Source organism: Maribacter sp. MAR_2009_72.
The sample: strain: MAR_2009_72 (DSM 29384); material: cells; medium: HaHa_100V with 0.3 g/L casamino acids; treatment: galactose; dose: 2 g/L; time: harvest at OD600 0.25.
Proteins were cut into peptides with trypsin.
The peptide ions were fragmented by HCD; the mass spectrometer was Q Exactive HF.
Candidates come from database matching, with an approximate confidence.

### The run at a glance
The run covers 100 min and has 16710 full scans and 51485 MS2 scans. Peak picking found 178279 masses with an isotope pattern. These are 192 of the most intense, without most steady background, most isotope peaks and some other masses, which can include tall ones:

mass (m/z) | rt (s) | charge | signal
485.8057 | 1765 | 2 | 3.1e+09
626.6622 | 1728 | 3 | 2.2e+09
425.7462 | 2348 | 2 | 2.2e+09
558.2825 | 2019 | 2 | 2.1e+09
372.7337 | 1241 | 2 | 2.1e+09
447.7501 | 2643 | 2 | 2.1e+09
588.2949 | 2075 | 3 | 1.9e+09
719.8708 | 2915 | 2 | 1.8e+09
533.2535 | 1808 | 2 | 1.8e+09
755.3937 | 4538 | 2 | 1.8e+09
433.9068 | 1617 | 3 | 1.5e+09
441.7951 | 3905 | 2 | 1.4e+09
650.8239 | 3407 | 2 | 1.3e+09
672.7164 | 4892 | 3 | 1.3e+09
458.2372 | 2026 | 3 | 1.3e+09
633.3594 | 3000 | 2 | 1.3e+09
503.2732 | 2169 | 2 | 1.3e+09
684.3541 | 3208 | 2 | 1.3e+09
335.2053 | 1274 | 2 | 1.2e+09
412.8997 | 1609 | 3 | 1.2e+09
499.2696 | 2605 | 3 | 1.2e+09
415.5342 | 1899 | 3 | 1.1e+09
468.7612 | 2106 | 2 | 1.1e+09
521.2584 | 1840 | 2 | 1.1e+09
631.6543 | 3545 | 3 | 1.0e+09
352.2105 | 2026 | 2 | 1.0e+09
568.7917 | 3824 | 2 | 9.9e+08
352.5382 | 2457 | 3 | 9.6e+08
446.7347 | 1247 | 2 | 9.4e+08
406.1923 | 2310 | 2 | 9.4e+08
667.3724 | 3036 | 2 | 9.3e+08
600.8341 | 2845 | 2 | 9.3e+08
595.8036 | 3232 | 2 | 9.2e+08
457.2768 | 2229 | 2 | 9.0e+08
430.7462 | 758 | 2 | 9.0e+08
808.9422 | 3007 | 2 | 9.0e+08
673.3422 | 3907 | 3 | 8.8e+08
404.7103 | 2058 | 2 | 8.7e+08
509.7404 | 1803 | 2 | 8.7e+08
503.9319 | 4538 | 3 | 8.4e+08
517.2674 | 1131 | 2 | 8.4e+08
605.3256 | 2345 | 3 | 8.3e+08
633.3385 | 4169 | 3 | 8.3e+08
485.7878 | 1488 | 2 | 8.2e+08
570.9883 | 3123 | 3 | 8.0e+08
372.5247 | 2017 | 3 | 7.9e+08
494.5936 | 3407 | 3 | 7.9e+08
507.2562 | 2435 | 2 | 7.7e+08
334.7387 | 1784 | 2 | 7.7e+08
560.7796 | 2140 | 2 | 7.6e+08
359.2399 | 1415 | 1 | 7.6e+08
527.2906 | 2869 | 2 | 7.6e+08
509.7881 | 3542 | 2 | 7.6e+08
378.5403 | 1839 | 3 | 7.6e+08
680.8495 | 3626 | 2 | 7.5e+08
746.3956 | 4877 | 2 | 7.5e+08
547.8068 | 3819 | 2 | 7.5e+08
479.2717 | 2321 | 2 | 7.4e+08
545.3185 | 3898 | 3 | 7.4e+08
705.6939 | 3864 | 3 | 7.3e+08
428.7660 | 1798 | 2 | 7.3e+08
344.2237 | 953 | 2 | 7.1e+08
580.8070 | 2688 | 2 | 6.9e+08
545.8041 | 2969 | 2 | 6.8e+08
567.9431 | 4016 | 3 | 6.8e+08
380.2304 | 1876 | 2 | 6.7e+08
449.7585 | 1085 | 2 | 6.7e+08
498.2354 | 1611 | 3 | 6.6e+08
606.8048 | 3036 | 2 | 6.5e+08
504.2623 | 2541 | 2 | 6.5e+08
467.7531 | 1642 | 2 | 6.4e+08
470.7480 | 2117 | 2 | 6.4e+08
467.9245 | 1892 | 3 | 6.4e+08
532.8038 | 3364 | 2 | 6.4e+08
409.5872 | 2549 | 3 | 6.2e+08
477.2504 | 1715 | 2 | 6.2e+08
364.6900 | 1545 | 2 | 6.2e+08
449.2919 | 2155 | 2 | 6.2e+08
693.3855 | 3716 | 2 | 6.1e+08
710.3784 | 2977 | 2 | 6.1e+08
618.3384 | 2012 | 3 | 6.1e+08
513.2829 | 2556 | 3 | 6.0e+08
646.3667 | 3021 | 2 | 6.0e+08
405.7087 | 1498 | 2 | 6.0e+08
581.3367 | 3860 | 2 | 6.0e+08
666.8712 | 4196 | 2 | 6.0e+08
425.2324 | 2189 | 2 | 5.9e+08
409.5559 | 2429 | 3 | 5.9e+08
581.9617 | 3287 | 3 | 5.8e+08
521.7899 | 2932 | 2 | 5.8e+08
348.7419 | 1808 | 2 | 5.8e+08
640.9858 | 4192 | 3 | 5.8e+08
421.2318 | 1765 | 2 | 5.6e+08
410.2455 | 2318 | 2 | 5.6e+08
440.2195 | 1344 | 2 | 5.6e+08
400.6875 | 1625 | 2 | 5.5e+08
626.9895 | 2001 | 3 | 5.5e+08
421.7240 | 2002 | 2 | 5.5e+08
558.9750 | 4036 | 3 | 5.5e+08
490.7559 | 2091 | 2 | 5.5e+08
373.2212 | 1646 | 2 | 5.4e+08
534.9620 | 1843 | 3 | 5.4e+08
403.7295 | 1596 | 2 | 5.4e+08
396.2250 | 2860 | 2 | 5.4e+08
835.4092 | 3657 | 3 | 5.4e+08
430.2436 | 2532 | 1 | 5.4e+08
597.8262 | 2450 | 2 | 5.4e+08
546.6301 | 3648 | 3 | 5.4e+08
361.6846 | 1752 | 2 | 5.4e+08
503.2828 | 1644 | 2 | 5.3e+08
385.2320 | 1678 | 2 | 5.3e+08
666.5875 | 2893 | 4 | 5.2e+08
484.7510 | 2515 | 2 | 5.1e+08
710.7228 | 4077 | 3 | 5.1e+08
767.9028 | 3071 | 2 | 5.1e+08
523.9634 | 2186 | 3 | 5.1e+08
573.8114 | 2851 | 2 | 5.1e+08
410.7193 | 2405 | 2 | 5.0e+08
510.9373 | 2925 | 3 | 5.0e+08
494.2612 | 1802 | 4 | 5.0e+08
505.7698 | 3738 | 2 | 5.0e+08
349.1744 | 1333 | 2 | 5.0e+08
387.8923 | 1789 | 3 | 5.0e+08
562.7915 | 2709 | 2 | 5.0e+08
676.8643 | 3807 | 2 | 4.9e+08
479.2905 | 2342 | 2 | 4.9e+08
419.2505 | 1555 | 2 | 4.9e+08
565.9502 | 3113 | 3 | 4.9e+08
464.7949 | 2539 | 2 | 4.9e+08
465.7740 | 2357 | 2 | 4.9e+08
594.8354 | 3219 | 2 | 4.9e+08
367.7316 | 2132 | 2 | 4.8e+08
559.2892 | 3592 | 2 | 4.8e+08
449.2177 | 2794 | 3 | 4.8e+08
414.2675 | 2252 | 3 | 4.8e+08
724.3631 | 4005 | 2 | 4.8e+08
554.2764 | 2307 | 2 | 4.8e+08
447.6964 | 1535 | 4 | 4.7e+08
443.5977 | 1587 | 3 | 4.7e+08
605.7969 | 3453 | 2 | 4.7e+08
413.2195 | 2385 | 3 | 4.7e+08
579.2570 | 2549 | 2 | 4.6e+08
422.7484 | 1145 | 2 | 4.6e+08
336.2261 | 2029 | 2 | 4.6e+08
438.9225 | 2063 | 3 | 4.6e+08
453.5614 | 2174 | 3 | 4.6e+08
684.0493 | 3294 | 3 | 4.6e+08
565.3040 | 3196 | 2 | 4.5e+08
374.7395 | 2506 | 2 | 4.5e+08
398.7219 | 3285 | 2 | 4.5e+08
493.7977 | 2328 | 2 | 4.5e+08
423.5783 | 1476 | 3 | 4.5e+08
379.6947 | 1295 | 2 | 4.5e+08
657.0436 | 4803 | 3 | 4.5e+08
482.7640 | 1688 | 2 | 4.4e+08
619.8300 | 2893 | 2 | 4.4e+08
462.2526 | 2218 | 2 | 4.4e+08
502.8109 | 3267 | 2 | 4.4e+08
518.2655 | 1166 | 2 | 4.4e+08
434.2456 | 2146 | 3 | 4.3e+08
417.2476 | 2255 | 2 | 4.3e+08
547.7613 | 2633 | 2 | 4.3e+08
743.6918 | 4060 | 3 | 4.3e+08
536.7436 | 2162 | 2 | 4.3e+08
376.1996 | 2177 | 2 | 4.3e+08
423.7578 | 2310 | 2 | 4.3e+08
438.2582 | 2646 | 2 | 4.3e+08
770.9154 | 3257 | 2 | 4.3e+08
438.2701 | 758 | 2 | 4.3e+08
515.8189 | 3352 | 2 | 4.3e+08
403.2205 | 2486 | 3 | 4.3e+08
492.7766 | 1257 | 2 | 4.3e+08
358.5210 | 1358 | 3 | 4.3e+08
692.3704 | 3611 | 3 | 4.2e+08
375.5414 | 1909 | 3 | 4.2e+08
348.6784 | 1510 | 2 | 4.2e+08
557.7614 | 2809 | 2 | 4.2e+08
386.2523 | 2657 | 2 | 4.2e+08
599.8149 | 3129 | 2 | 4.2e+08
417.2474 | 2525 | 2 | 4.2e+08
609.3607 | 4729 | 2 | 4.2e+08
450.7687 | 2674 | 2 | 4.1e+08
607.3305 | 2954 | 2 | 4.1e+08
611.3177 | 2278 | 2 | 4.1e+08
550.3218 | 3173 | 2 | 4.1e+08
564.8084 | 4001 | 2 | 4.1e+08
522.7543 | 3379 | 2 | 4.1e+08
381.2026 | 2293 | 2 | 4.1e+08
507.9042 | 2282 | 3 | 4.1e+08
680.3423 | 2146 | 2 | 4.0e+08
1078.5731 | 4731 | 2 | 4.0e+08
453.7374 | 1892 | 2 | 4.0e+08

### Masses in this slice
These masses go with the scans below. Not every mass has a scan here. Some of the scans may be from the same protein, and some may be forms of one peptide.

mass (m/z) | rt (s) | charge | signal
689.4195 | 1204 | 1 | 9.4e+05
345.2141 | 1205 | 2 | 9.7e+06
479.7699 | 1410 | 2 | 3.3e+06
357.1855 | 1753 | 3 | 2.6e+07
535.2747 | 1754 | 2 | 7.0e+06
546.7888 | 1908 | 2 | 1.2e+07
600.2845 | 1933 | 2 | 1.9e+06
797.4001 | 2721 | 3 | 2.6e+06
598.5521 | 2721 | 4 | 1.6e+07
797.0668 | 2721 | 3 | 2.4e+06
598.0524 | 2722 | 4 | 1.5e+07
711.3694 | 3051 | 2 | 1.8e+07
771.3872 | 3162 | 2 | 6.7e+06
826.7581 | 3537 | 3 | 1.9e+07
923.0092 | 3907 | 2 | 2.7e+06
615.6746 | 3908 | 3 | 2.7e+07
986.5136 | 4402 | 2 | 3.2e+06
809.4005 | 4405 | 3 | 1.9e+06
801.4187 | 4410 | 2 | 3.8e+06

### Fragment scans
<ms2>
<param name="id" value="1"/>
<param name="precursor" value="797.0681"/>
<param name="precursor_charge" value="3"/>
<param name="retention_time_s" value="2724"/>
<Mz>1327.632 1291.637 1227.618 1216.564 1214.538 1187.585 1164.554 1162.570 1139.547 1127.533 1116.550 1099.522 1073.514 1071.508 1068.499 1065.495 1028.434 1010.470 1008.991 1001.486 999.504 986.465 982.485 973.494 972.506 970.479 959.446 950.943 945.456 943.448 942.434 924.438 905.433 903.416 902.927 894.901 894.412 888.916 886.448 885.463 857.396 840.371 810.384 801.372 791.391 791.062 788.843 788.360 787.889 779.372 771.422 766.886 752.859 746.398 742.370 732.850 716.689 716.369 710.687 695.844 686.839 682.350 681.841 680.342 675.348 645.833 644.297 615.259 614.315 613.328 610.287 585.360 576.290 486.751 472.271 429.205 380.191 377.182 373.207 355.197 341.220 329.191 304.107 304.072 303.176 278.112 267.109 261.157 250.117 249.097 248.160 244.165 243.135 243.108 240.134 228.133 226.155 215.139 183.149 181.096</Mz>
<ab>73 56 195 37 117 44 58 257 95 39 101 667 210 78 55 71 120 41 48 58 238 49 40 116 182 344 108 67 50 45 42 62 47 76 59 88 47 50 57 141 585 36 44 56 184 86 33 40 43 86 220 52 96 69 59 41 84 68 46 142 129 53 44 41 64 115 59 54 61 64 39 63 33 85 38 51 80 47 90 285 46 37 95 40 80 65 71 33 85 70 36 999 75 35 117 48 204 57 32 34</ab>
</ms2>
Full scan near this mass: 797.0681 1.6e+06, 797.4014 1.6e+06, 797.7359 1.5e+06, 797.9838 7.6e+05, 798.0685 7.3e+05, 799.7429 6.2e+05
Top hit: LEVRDEDIEKYNNGELVEPK, probability 0.99
Ions assigned:
ion	m/z
y2	244.165
y3	373.207
y4	472.271
y5	585.360
y7	771.422
y8	885.463
y9	999.504
y10	1162.570
y11++	645.833
b2	243.135
b5	613.328
b6	742.370
b7	857.396
b7++	429.205
b8	970.479
b9	1099.522
b10	1227.618
b10++	614.315
b11++	695.844
b12++	752.859
b15++	902.927
b17++	1008.991
b18++	1073.514
y2-H2O	226.155
y3-H2O	355.197
y9-NH3	982.485
b7-NH3	840.371
b11-H2O++	686.839
b13-NH3++	801.372
b15-NH3++	894.412
b16-NH3++	950.943
a2	215.139
p-H2O+++	791.062
p-NH3+++	791.391
internal YN-CO	250.117
internal YN	278.112

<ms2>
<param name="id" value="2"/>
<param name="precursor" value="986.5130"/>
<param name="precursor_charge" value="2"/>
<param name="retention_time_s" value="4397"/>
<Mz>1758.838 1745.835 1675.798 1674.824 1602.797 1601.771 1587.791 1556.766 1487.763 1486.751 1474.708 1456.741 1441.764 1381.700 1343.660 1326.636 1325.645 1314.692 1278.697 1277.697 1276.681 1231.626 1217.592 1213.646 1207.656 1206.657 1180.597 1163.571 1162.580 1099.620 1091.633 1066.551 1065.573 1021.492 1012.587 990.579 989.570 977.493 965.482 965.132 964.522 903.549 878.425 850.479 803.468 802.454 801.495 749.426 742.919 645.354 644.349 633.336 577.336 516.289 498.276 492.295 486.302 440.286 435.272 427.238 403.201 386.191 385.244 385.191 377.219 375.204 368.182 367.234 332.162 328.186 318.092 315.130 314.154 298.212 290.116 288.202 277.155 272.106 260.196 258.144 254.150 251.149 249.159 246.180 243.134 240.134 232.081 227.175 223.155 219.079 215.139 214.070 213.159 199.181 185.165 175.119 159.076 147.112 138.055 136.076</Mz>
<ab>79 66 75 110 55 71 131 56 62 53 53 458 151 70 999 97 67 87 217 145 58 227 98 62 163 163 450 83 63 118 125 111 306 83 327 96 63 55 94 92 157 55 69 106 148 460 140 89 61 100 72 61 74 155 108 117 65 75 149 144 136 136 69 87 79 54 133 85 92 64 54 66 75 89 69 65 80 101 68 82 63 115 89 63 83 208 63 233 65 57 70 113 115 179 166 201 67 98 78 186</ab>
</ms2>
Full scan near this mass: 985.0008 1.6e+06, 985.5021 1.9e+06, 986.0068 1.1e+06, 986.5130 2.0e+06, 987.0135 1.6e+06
Top hit: LLASMIYDTNTSNIFLR, probability 0.99
Ions assigned:
ion	m/z
y1	175.119
y2	288.202
y3	435.272
y6	749.426
y7	850.479
y8	964.522
y9	1065.573
y10	1180.597
y11	1343.660
y12	1456.741
y13	1587.791
y14	1674.824
y15	1745.835
b2	227.175
b3	298.212
b4	385.244
b5	516.289
y10-H2O	1162.580
y10-NH3	1163.571
y11-H2O	1325.645
y11-NH3	1326.636
b4-H2O	367.234
b5-H2O	498.276
a2	199.181
internal ASM-H2O	272.106
internal ASM	290.116
internal SMI-H2O	314.154
internal SMI	332.162
internal NIF	375.204
internal LASM	403.201
Y immonium	136.076

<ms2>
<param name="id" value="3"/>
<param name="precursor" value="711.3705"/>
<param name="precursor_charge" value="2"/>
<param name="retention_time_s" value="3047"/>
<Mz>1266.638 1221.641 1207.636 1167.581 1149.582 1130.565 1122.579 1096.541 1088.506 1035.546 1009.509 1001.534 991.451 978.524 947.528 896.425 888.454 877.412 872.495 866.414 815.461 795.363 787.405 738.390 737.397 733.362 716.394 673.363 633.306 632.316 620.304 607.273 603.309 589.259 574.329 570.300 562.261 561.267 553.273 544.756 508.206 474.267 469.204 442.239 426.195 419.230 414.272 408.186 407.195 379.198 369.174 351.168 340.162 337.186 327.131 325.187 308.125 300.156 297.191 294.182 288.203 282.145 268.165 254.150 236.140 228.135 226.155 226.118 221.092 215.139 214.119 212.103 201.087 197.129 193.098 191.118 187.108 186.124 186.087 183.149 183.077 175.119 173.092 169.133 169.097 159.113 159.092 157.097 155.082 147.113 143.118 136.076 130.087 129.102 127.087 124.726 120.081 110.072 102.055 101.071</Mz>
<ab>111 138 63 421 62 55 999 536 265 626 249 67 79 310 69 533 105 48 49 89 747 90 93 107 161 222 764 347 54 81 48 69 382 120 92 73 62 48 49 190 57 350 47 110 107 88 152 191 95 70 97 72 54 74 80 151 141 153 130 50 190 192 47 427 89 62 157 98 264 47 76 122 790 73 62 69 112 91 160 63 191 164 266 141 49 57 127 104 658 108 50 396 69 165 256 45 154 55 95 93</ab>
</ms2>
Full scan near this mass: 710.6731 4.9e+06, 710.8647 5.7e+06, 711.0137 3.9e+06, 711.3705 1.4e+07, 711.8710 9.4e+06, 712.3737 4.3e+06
Top hit: EAVSGYVIEGELR, probability 0.99
Ions assigned:
ion	m/z
y1	175.119
y2	288.203
y4	474.267
y5	603.309
y6	716.394
y7	815.461
y8	978.524
y9	1035.546
y10	1122.579
y11	1221.641
b2	201.087
b3	300.156
b6	607.273
b2-H2O	183.077
b3-H2O	282.145
b4-H2O	369.174
b5-H2O	426.195
b6-H2O	589.259
a1	102.055
a2	173.092
internal VS-CO	159.113
internal VS-H2O	169.097
internal VS	187.108
internal GY-CO	193.098
internal GY	221.092
internal SGY	308.125
internal VSGY	407.195
Y immonium	136.076

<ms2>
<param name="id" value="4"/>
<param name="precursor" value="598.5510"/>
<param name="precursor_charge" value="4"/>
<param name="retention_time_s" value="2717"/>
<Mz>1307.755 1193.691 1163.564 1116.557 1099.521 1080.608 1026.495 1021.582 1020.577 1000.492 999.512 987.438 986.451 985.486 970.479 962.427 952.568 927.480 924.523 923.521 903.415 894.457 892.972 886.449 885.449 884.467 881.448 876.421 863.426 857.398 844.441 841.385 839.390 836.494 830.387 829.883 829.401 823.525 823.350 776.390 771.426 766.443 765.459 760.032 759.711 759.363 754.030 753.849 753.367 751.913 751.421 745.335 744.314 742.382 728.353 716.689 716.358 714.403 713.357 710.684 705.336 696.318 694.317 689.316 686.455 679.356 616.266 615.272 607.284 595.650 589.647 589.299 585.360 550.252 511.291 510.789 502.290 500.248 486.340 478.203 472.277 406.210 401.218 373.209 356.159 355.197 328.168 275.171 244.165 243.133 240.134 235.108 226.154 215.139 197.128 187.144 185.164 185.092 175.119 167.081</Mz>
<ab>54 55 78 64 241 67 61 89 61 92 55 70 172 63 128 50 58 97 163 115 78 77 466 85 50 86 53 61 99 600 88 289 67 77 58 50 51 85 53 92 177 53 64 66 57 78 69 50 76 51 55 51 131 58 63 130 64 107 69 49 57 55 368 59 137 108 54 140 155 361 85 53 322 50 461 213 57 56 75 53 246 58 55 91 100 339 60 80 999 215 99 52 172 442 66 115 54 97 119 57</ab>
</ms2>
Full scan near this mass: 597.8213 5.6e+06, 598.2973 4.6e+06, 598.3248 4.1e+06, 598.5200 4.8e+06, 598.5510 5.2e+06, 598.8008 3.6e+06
Top hit: LEVRDEDIEKYNN(+0.98)GELVEPK picked at isotope +1, probability 0.85
Ions assigned:
ion	m/z
y2	244.165
y3	373.209
y4	472.277
y5	585.360
y6	714.403
y7	771.426
y8	886.449
y9	1000.492
y10	1163.564
y18+++	716.689
y19+++	759.711
b2	243.133
b6	742.382
b7	857.398
b8	970.479
b9	1099.521
b15++	903.415
y2-H2O	226.154
y3-H2O	355.197
b7-H2O	839.390
b14-H2O++	829.883
b14-NH3++	830.387
a2	215.139
a7	829.401
internal KYN	406.210
internal EVRD	500.248

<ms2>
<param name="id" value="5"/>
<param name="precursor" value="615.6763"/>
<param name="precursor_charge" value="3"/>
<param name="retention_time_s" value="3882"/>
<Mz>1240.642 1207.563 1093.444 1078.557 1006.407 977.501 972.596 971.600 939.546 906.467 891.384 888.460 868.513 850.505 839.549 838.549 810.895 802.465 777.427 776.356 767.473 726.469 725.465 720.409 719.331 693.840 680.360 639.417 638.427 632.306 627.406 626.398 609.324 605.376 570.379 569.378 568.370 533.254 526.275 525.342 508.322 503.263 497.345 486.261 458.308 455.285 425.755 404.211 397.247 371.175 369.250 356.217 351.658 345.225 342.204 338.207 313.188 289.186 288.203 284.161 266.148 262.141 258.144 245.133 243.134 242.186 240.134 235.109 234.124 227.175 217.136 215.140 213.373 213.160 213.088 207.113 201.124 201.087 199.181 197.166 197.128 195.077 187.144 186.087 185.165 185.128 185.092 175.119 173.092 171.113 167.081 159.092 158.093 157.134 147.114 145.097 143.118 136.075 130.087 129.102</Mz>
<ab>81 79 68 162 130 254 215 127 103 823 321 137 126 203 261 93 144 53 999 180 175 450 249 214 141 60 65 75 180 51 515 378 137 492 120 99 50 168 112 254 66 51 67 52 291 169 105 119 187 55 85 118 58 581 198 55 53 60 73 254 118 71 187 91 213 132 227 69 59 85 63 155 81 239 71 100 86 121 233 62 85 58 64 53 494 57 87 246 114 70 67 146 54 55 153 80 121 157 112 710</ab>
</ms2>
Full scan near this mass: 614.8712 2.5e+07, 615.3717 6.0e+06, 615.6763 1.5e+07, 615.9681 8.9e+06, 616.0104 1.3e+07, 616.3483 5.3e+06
Top hit: KIPSVIETAEGDFIGIR, probability 0.99
Ions assigned:
ion	m/z
y1	175.119
y2	288.203
y3	345.225
y4	458.308
y5	605.376
y6	720.409
y7	777.427
y8	906.467
y9	977.501
y10	1078.557
b2	242.186
b5	525.342
b6	638.427
b7	767.473
b8	868.513
b9	939.546
b12	1240.642
y1-NH3	158.093
y8-H2O	888.460
b5-NH3	508.322
b8-H2O	850.505
b8-H2O++	425.755
a5	497.345
internal PSV-H2O	266.148
internal PSV	284.161
internal VIE	342.204
internal IPSV	397.247

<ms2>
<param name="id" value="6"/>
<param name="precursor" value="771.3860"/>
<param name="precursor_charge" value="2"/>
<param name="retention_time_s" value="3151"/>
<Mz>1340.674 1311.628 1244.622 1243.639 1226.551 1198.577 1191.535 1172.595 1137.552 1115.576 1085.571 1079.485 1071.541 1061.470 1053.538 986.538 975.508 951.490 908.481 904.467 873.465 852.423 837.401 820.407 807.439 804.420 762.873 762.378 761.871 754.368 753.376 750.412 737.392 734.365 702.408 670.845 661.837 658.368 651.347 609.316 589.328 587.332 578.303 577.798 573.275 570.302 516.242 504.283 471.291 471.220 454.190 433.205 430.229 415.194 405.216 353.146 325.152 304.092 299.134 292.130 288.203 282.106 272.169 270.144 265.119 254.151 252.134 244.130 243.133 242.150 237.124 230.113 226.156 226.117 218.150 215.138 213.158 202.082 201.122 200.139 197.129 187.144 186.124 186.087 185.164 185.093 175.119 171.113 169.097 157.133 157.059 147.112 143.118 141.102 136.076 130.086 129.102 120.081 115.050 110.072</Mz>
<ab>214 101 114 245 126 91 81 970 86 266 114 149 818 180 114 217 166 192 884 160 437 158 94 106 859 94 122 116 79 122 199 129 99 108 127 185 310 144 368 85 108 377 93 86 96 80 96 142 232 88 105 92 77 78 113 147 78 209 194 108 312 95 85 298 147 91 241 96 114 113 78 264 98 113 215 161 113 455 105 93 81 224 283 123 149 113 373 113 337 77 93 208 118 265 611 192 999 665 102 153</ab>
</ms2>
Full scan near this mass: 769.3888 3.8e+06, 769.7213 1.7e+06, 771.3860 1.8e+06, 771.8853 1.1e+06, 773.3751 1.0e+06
Top hit: SNPATYTGVFSEIR, probability 0.99
Protein: UvrABC system protein A (uvrA, A0ABU7IVL0, Maribacter cobaltidurans)
Ions assigned:
ion	m/z
y1	175.119
y2	288.203
y4	504.283
y5	651.347
y6	750.412
y7	807.439
y8	908.481
y9	1071.541
y10	1172.595
y11	1243.639
y12	1340.674
y12++	670.845
b2	202.082
b3	299.134
b5	471.220
y9-H2O	1053.538
y10-H2O++	577.798
y12-H2O++	661.837
b3-NH3	282.106
b4-NH3	353.146
b5-NH3	454.190
p-H2O++	762.378
p-NH3++	762.873
internal PA-CO	141.102
internal PA	169.097
internal EI-CO	215.138
internal TY-CO	237.124
internal EI	243.133
internal PAT-H2O	252.134
internal TY	265.119
internal PAT	270.144
internal TGVF	405.216
internal PATY	433.205
F immonium	120.081
Y immonium	136.076
y10-H2O++ isotope	578.303

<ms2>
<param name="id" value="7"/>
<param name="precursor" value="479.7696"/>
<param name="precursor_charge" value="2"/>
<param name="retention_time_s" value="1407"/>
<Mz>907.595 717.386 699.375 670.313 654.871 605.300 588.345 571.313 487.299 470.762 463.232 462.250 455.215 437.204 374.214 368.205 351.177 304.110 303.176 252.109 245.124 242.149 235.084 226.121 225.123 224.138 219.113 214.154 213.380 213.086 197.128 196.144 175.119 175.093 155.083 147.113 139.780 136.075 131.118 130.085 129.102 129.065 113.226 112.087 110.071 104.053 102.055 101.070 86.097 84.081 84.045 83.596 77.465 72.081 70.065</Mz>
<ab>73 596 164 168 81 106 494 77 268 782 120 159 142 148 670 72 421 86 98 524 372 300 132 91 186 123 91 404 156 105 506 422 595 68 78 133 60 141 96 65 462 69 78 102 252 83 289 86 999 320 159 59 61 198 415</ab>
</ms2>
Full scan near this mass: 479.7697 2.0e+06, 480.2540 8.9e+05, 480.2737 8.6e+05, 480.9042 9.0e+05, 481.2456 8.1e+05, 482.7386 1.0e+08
Top hit: QIETIAQR, probability 0.99
Protein: UvrABC system protein A (uvrA, A0ABU7IVL0, Maribacter cobaltidurans)
Ions assigned:
ion	m/z
y1	175.119
y2	303.176
y3	374.214
y4	487.299
y5	588.345
y6	717.386
b2	242.149
y5-NH3	571.313
y6-H2O	699.375
b2-H2O	224.138
b2-NH3	225.123
b4-NH3	455.215
a1	101.070
a2	214.154
p-H2O++	470.762
E-H2O immonium	84.045
L/I immonium	86.097
E immonium	102.055
R-NH3 immonium	112.087

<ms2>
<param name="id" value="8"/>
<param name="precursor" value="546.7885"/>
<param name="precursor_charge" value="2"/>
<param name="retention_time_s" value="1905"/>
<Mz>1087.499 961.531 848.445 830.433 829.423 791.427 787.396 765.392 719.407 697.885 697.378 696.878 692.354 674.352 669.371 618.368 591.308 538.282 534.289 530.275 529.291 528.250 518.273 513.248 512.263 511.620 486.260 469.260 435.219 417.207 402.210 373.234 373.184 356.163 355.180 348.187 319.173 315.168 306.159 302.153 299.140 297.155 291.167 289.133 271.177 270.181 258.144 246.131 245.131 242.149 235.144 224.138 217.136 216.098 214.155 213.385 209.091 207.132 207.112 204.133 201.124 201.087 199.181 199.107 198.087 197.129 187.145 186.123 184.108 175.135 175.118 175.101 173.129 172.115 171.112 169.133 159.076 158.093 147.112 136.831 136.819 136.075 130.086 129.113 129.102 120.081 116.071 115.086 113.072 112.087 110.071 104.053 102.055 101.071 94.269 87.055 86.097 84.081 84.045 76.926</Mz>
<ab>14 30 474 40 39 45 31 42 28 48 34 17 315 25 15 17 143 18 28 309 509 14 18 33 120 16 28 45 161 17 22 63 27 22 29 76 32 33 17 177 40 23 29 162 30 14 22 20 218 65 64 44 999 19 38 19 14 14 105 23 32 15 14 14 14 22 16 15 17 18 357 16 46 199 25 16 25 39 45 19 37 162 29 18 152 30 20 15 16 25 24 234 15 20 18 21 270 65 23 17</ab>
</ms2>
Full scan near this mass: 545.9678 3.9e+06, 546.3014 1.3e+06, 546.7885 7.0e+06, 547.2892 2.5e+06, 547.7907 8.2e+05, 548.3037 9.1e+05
Top hit: MIGVTGVSGSGK, probability 0.99
Protein: UvrABC system protein A (uvrA, A0ABU7IVL0, Maribacter cobaltidurans)
Ions assigned:
ion	m/z
y1	147.112
y2	204.133
y3	291.167
y4	348.187
y5	435.219
y6	534.289
y7	591.308
y8	692.354
y9	791.427
y10	848.445
y11	961.531
b2	245.131
b3	302.153
y1-H2O	129.102
y1-NH3	130.086
y2-H2O	186.123
y5-H2O	417.207
y8-H2O	674.352
y10-H2O	830.433
a2	217.136
internal TG	159.076
internal IG	171.112
internal VT-CO	173.129
internal VT	201.124
internal GVT	258.144
internal IGV	270.181
internal GVTG	315.168
K-NH3 immonium	84.081
L/I immonium	86.097
M immonium	104.053

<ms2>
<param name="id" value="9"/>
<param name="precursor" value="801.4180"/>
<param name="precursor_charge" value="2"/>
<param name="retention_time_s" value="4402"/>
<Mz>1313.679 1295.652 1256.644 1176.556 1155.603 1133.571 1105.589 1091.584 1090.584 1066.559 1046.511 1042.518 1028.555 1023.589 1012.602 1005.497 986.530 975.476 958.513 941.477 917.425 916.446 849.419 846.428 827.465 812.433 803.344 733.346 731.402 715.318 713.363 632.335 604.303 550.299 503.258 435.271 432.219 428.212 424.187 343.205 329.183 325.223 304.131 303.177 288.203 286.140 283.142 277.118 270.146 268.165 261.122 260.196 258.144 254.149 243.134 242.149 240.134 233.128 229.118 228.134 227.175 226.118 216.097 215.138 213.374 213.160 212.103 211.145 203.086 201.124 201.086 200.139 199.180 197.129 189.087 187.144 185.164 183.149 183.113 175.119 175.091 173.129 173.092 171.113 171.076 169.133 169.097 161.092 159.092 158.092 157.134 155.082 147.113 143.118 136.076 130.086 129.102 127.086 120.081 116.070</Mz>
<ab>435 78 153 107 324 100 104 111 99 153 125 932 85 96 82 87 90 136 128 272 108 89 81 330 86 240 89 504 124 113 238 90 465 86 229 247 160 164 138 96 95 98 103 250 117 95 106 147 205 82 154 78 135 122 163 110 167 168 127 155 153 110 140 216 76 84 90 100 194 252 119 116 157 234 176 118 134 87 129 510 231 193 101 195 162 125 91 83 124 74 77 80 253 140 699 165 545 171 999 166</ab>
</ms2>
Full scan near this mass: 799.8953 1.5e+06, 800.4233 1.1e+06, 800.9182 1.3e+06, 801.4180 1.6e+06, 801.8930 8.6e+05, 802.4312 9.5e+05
Top hit: STVGTITEVYDFLR picked at isotope +1, probability 0.99
Protein: UvrABC system protein A (uvrA, A0ABU7IVL0, Maribacter cobaltidurans)
Ions assigned:
ion	m/z
y1	175.119
y2	288.203
y3	435.271
y4	550.299
y5	713.363
y6	812.433
y7	941.477
y8	1042.518
y9	1155.603
y10	1256.644
y11	1313.679
b2	189.087
y1-NH3	158.092
y11-H2O	1295.652
b2-H2O	171.076
b3-H2O	270.146
b5-H2O	428.212
a2	161.092
internal TVG-H2O	240.134
internal TVG	258.144
F immonium	120.081
Y immonium	136.076

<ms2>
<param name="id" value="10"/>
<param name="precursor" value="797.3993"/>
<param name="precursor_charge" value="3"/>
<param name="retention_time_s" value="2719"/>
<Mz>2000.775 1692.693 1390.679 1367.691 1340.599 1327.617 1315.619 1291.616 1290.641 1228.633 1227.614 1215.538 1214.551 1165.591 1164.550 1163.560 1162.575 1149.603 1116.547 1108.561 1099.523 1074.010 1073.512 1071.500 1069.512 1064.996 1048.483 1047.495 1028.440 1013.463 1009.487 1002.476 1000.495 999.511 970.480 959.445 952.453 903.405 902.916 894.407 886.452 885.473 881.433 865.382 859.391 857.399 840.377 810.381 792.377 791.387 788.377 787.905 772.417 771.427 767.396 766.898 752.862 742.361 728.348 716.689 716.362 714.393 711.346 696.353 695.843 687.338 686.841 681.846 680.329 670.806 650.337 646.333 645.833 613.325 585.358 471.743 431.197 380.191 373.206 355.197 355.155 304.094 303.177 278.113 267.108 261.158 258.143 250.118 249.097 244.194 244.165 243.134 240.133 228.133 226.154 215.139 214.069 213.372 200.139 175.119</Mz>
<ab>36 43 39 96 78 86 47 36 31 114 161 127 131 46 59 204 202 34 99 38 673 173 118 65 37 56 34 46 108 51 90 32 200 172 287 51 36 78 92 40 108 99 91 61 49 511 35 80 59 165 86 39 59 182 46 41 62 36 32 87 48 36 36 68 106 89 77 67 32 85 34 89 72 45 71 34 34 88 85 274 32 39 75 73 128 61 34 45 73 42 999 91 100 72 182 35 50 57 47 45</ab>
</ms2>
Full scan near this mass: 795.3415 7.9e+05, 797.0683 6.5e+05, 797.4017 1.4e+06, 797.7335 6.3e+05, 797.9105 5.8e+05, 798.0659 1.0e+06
Against scan 1, the neutral mass is about 0.99 Da heavier. The peaks in common include that scan's b9, b10, b11++, b12++, y2, y3, y5 and y7. Moved by the same mass, divided by the ion's charge: that scan's b15++ to 903.405, b17++ to 1009.487, b18++ to 1074.010, y8 to 886.452, y9 to 1000.495.
Top hit: LEVRDEDIEKYNN(+0.98)GELVEPK, probability 0.75 or LEVRDEDIEKYNNGELVEPK picked at isotope +1, probability 0.15
Deamidation and a 13C precursor both add about 1 Da.
Ions assigned (first sequence):
ion	m/z
y2	244.165
y3	373.206
y5	585.358
y6	714.393
y7	771.427
y8	886.452
y9	1000.495
y10	1163.560
y11++	646.333
y13++	767.396
y18+++	716.689
b2	243.134
b5	613.325
b6	742.361
b7	857.399
b8	970.480
b9	1099.523
b10	1227.614
b11	1390.679
b11++	695.843
b12++	752.862
b13++	810.381
b15++	903.405
b17++	1009.487
b18++	1074.010
y2-H2O	226.154
y3-H2O	355.197
b7-NH3	840.377
b11-H2O++	686.841
b11-NH3++	687.338
b15-H2O++	894.407
b18-H2O++	1064.996
a2	215.139
p-H2O+++	791.387
internal EK-H2O	240.133
internal YN-CO	250.118
internal EK	258.143
internal YN	278.113

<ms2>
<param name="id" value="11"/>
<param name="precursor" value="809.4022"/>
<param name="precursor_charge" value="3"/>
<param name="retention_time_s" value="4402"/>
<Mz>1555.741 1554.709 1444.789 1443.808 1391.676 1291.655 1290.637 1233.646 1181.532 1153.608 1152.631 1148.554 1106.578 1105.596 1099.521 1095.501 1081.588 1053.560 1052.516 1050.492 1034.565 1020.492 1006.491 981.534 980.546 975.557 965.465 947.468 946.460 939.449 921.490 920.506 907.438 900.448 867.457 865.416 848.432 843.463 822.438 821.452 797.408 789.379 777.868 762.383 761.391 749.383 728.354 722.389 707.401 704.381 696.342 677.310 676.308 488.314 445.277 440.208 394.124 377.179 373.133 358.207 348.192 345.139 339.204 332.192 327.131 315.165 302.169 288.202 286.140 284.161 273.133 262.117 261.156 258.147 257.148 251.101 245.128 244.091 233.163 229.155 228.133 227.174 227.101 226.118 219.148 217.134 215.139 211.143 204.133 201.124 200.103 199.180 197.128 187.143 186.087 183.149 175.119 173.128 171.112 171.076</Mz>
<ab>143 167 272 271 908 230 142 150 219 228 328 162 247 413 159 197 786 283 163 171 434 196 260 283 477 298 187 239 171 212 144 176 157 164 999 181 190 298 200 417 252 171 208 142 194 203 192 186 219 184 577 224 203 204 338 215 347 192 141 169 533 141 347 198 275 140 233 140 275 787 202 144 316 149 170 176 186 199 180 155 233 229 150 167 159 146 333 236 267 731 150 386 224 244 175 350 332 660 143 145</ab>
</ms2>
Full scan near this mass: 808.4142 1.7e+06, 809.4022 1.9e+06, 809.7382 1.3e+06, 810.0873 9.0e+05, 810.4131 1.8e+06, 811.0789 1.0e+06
Top hit: STLINETLYPIMNAHYFN(+0.98)GVK, probability 0.30
Protein: UvrABC system protein A (uvrA, A0ABU7IVL0, Maribacter cobaltidurans), if the peptide is right
Ions assigned:
ion	m/z
y6	728.354
y7	865.416
y9	1050.492
y10	1181.532
y12	1391.676
y12++	696.342
y13	1554.709
y13++	777.868
y17++	1006.491
b3	302.169
y2-NH3	229.155
b2-H2O	171.076
b3-H2O	284.161

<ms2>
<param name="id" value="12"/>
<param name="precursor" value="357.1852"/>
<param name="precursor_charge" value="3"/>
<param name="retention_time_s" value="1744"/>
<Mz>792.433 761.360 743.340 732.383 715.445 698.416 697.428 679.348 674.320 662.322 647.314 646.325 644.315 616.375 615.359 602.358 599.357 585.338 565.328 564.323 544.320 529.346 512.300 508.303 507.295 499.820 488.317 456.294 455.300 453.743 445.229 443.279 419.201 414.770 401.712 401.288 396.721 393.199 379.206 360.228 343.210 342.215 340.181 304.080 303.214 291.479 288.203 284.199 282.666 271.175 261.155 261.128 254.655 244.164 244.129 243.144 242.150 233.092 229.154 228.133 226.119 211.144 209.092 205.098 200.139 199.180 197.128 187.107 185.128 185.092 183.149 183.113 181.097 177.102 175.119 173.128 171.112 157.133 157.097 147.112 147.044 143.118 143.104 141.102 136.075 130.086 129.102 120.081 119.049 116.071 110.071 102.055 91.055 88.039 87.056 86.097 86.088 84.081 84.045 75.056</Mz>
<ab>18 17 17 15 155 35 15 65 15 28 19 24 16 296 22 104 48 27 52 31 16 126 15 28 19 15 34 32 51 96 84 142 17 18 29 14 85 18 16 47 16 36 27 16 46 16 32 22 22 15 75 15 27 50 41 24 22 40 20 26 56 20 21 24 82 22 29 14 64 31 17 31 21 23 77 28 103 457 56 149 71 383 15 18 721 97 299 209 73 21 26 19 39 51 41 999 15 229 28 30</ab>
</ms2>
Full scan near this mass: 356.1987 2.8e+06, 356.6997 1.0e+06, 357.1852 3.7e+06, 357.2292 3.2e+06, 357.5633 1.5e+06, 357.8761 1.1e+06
Top hit: YNLDRFNK, probability 0.99
Ions assigned:
ion	m/z
y1	147.112
y2	261.155
y4	564.323
y4++	282.666
y5	679.348
y5++	340.181
y6	792.433
y6++	396.721
y7++	453.743
b5	662.322
y1-H2O	129.102
y1-NH3	130.086
y2-H2O	243.144
y2-NH3	244.129
y7-NH3++	445.229
b5-H2O	644.315
internal DRF	419.201
K-NH3 immonium	84.081
L/I immonium	86.097
N immonium	87.056
D immonium	88.039
F immonium	120.081
Y immonium	136.075

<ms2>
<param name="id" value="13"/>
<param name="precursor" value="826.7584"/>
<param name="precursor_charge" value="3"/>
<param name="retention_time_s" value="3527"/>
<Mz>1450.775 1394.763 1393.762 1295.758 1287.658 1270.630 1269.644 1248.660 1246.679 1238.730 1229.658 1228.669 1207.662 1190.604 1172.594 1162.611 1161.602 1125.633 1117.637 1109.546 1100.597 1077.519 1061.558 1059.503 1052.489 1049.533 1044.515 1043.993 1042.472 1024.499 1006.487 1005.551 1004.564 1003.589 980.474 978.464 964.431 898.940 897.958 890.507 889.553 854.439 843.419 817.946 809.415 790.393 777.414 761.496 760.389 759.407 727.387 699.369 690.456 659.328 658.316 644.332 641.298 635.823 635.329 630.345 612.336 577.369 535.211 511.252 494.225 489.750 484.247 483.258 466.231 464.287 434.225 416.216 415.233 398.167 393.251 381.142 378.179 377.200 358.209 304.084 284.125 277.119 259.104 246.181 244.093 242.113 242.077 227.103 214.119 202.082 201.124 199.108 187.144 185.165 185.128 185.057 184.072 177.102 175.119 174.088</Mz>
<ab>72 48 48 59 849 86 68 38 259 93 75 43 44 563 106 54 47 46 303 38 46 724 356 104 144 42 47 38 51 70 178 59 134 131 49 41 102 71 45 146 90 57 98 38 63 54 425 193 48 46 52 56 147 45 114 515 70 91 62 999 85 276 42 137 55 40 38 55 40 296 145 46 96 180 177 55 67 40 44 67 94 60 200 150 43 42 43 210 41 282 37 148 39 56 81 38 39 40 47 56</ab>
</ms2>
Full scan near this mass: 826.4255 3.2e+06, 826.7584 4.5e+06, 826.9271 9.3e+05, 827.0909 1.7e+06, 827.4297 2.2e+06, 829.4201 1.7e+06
Top hit: IKVNEDGSYAIPEGNLFPVGTEK picked at isotope +1, probability 0.99
Ions assigned:
ion	m/z
y3	377.200
y4	434.225
y6	630.345
y7	777.414
y10	1061.558
b6	699.369
b8	843.419
b9	1006.487
b10	1077.519
b11	1190.604
b12	1287.658
b12++	644.332
y4-H2O	416.216
y6-H2O	612.336
y7-H2O	759.407
y7-NH3	760.389
y14-H2O++	727.387
y15-NH3++	809.415
y21-H2O++	1109.546
b10-H2O	1059.503
b11-H2O	1172.594
b12-H2O	1269.644
b12-NH3	1270.630
b12-H2O++	635.329
b12-NH3++	635.823
a11	1162.611
internal AI	185.128
internal PE-CO	199.108
internal VN	214.119
internal PE	227.103
internal NE	244.093
internal PEG	284.125
internal LFP	358.209
internal PEGN	398.167
internal PEGNL	511.252
internal PEGNLF	658.316

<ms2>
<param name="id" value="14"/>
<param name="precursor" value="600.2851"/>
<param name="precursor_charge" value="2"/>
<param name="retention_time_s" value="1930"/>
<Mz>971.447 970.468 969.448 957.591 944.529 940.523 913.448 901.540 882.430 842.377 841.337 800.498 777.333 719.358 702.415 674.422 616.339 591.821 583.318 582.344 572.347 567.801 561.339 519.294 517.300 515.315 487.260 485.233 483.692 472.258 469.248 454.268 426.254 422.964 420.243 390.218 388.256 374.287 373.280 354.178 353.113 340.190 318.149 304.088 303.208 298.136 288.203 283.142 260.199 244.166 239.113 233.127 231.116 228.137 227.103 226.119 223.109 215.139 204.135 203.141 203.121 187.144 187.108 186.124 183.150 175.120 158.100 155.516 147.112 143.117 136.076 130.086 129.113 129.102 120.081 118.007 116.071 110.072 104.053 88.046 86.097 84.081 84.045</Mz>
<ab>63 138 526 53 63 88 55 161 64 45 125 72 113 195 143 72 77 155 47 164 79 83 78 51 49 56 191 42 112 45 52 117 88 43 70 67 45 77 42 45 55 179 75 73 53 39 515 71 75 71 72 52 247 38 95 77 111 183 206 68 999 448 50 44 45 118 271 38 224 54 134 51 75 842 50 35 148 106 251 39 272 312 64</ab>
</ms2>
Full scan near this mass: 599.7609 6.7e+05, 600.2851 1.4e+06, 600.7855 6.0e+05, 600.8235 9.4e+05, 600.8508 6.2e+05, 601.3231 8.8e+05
Top hit: MVSYSDEQIK, probability 0.99
Protein: UvrABC system protein A (uvrA, A0ABU7IVL0, Maribacter cobaltidurans)
Ions assigned:
ion	m/z
y1	147.112
y2	260.199
y3	388.256
y4	517.300
y6	719.358
y7	882.430
y8	969.448
y8++	485.233
b2	231.116
b3	318.149
y1-H2O	129.102
y1-NH3	130.086
a2	203.121
E-H2O immonium	84.045
K-NH3 immonium	84.081
L/I immonium	86.097
M immonium	104.053
Y immonium	136.076

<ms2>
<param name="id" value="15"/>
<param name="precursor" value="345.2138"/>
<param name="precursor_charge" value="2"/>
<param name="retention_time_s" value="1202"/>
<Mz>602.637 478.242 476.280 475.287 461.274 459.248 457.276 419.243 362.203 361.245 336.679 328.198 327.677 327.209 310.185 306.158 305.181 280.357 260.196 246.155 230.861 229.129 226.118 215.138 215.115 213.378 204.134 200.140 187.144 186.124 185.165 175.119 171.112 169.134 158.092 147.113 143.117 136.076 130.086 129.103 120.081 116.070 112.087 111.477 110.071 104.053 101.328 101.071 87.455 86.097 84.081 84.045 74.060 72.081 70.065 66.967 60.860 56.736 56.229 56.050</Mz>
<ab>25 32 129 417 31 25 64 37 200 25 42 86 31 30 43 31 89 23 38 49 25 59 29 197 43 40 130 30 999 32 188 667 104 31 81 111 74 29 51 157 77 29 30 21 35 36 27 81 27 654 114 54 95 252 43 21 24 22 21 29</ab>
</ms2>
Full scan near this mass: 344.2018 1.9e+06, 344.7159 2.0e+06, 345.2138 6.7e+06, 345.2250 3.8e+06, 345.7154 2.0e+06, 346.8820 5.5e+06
Top hit: TLIGTGK, probability 0.99
Ions assigned:
ion	m/z
y1	147.113
y2	204.134
y3	305.181
y4	362.203
y5	475.287
b2	215.138
y1-H2O	129.103
y1-NH3	130.086
y2-H2O	186.124
y5-H2O	457.276
a1	74.060
a2	187.144
internal IG-CO	143.117
internal IG	171.112
K-NH3 immonium	84.081
L/I immonium	86.097

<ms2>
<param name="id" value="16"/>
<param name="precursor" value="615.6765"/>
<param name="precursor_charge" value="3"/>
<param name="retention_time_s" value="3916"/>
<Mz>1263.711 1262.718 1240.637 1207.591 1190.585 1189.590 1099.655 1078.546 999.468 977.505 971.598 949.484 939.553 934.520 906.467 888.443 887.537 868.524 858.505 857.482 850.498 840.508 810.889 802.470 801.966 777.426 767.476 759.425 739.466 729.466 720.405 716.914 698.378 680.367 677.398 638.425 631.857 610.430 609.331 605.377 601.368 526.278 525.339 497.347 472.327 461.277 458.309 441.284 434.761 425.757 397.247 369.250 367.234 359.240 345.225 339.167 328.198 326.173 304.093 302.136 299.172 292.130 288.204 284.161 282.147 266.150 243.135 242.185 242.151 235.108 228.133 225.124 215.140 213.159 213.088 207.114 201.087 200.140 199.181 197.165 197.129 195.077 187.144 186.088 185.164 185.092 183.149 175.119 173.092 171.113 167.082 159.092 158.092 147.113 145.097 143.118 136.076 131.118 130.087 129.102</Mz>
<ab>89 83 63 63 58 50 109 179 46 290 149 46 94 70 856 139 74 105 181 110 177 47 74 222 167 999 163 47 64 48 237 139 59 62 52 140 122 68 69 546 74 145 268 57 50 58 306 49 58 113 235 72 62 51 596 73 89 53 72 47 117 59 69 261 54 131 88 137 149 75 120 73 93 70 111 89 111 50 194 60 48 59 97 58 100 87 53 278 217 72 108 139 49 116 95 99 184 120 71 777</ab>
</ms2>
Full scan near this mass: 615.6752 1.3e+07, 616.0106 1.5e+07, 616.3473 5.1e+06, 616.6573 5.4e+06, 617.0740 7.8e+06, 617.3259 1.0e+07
The same precursor as scan 5. Recurring here: that scan's y3, y4, y5, y6, y7, y8, y9 and y10.
Top hit: KIPSVIETAEGDFIGIR, probability 0.99
Ions assigned:
ion	m/z
y1	175.119
y2	288.204
y3	345.225
y4	458.309
y5	605.377
y6	720.405
y7	777.426
y8	906.467
y9	977.505
y10	1078.546
y11	1207.591
b2	242.185
b5	525.339
b6	638.425
b8++	434.761
b9	939.553
b12	1240.637
y1-NH3	158.092
y3-NH3	328.198
y4-NH3	441.284
y11-H2O	1189.590
b8-H2O	850.498
b8-H2O++	425.757
b9-H2O++	461.277
a5	497.347
a6	610.430
internal IG-CO	143.118
internal TA-CO	145.097
internal PS-H2O	167.082
internal IG	171.113
internal TA	173.092
internal PS	185.092
internal VI-CO	185.164
internal AE	201.087
internal VI	213.159
internal IE-CO	215.140
internal IE-H2O	225.124
internal IE	243.135
internal PSV-H2O	266.150
internal PSV	284.161
internal ETA	302.136
internal IPSV	397.247
y11-H2O isotope	1190.585

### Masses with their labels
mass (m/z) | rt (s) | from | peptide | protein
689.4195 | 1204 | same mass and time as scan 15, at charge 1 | TLIGTGK | -
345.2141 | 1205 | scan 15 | TLIGTGK | -
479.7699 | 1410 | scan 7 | QIETIAQR | uvrA
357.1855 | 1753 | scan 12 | YNLDRFNK | -
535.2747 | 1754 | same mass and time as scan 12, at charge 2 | YNLDRFNK | -
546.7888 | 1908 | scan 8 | MIGVTGVSGSGK | uvrA
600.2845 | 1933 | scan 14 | MVSYSDEQIK | uvrA
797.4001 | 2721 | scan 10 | LEVRDEDIEKYNN(+0.98)GELVEPK (uncertain) | -
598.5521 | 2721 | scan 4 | LEVRDEDIEKYNN(+0.98)GELVEPK picked at isotope +1 | -
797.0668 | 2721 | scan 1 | LEVRDEDIEKYNNGELVEPK | -
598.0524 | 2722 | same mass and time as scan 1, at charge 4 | LEVRDEDIEKYNNGELVEPK | -
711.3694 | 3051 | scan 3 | EAVSGYVIEGELR | -
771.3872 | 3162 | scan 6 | SNPATYTGVFSEIR | uvrA
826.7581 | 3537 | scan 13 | IKVNEDGSYAIPEGNLFPVGTEK picked at isotope +1 | -
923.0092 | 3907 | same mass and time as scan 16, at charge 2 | KIPSVIETAEGDFIGIR | -
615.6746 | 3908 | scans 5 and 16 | KIPSVIETAEGDFIGIR | -
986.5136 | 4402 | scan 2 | LLASMIYDTNTSNIFLR | -
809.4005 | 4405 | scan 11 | STLINETLYPIMNAHYFN(+0.98)GVK (only a guess) | uvrA, if the peptide is right
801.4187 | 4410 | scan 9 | STVGTITEVYDFLR picked at isotope +1 | uvrA

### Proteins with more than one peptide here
- Scans 6, 7, 8, 9 and 14: 5 peptides of UvrABC system protein A (uvrA, A0ABU7IVL0, Maribacter cobaltidurans). These scans cover residues 100-113, 131-140, 325-332, 638-649 and 701-714 of its 948 residues. Scan 11 may belong here too.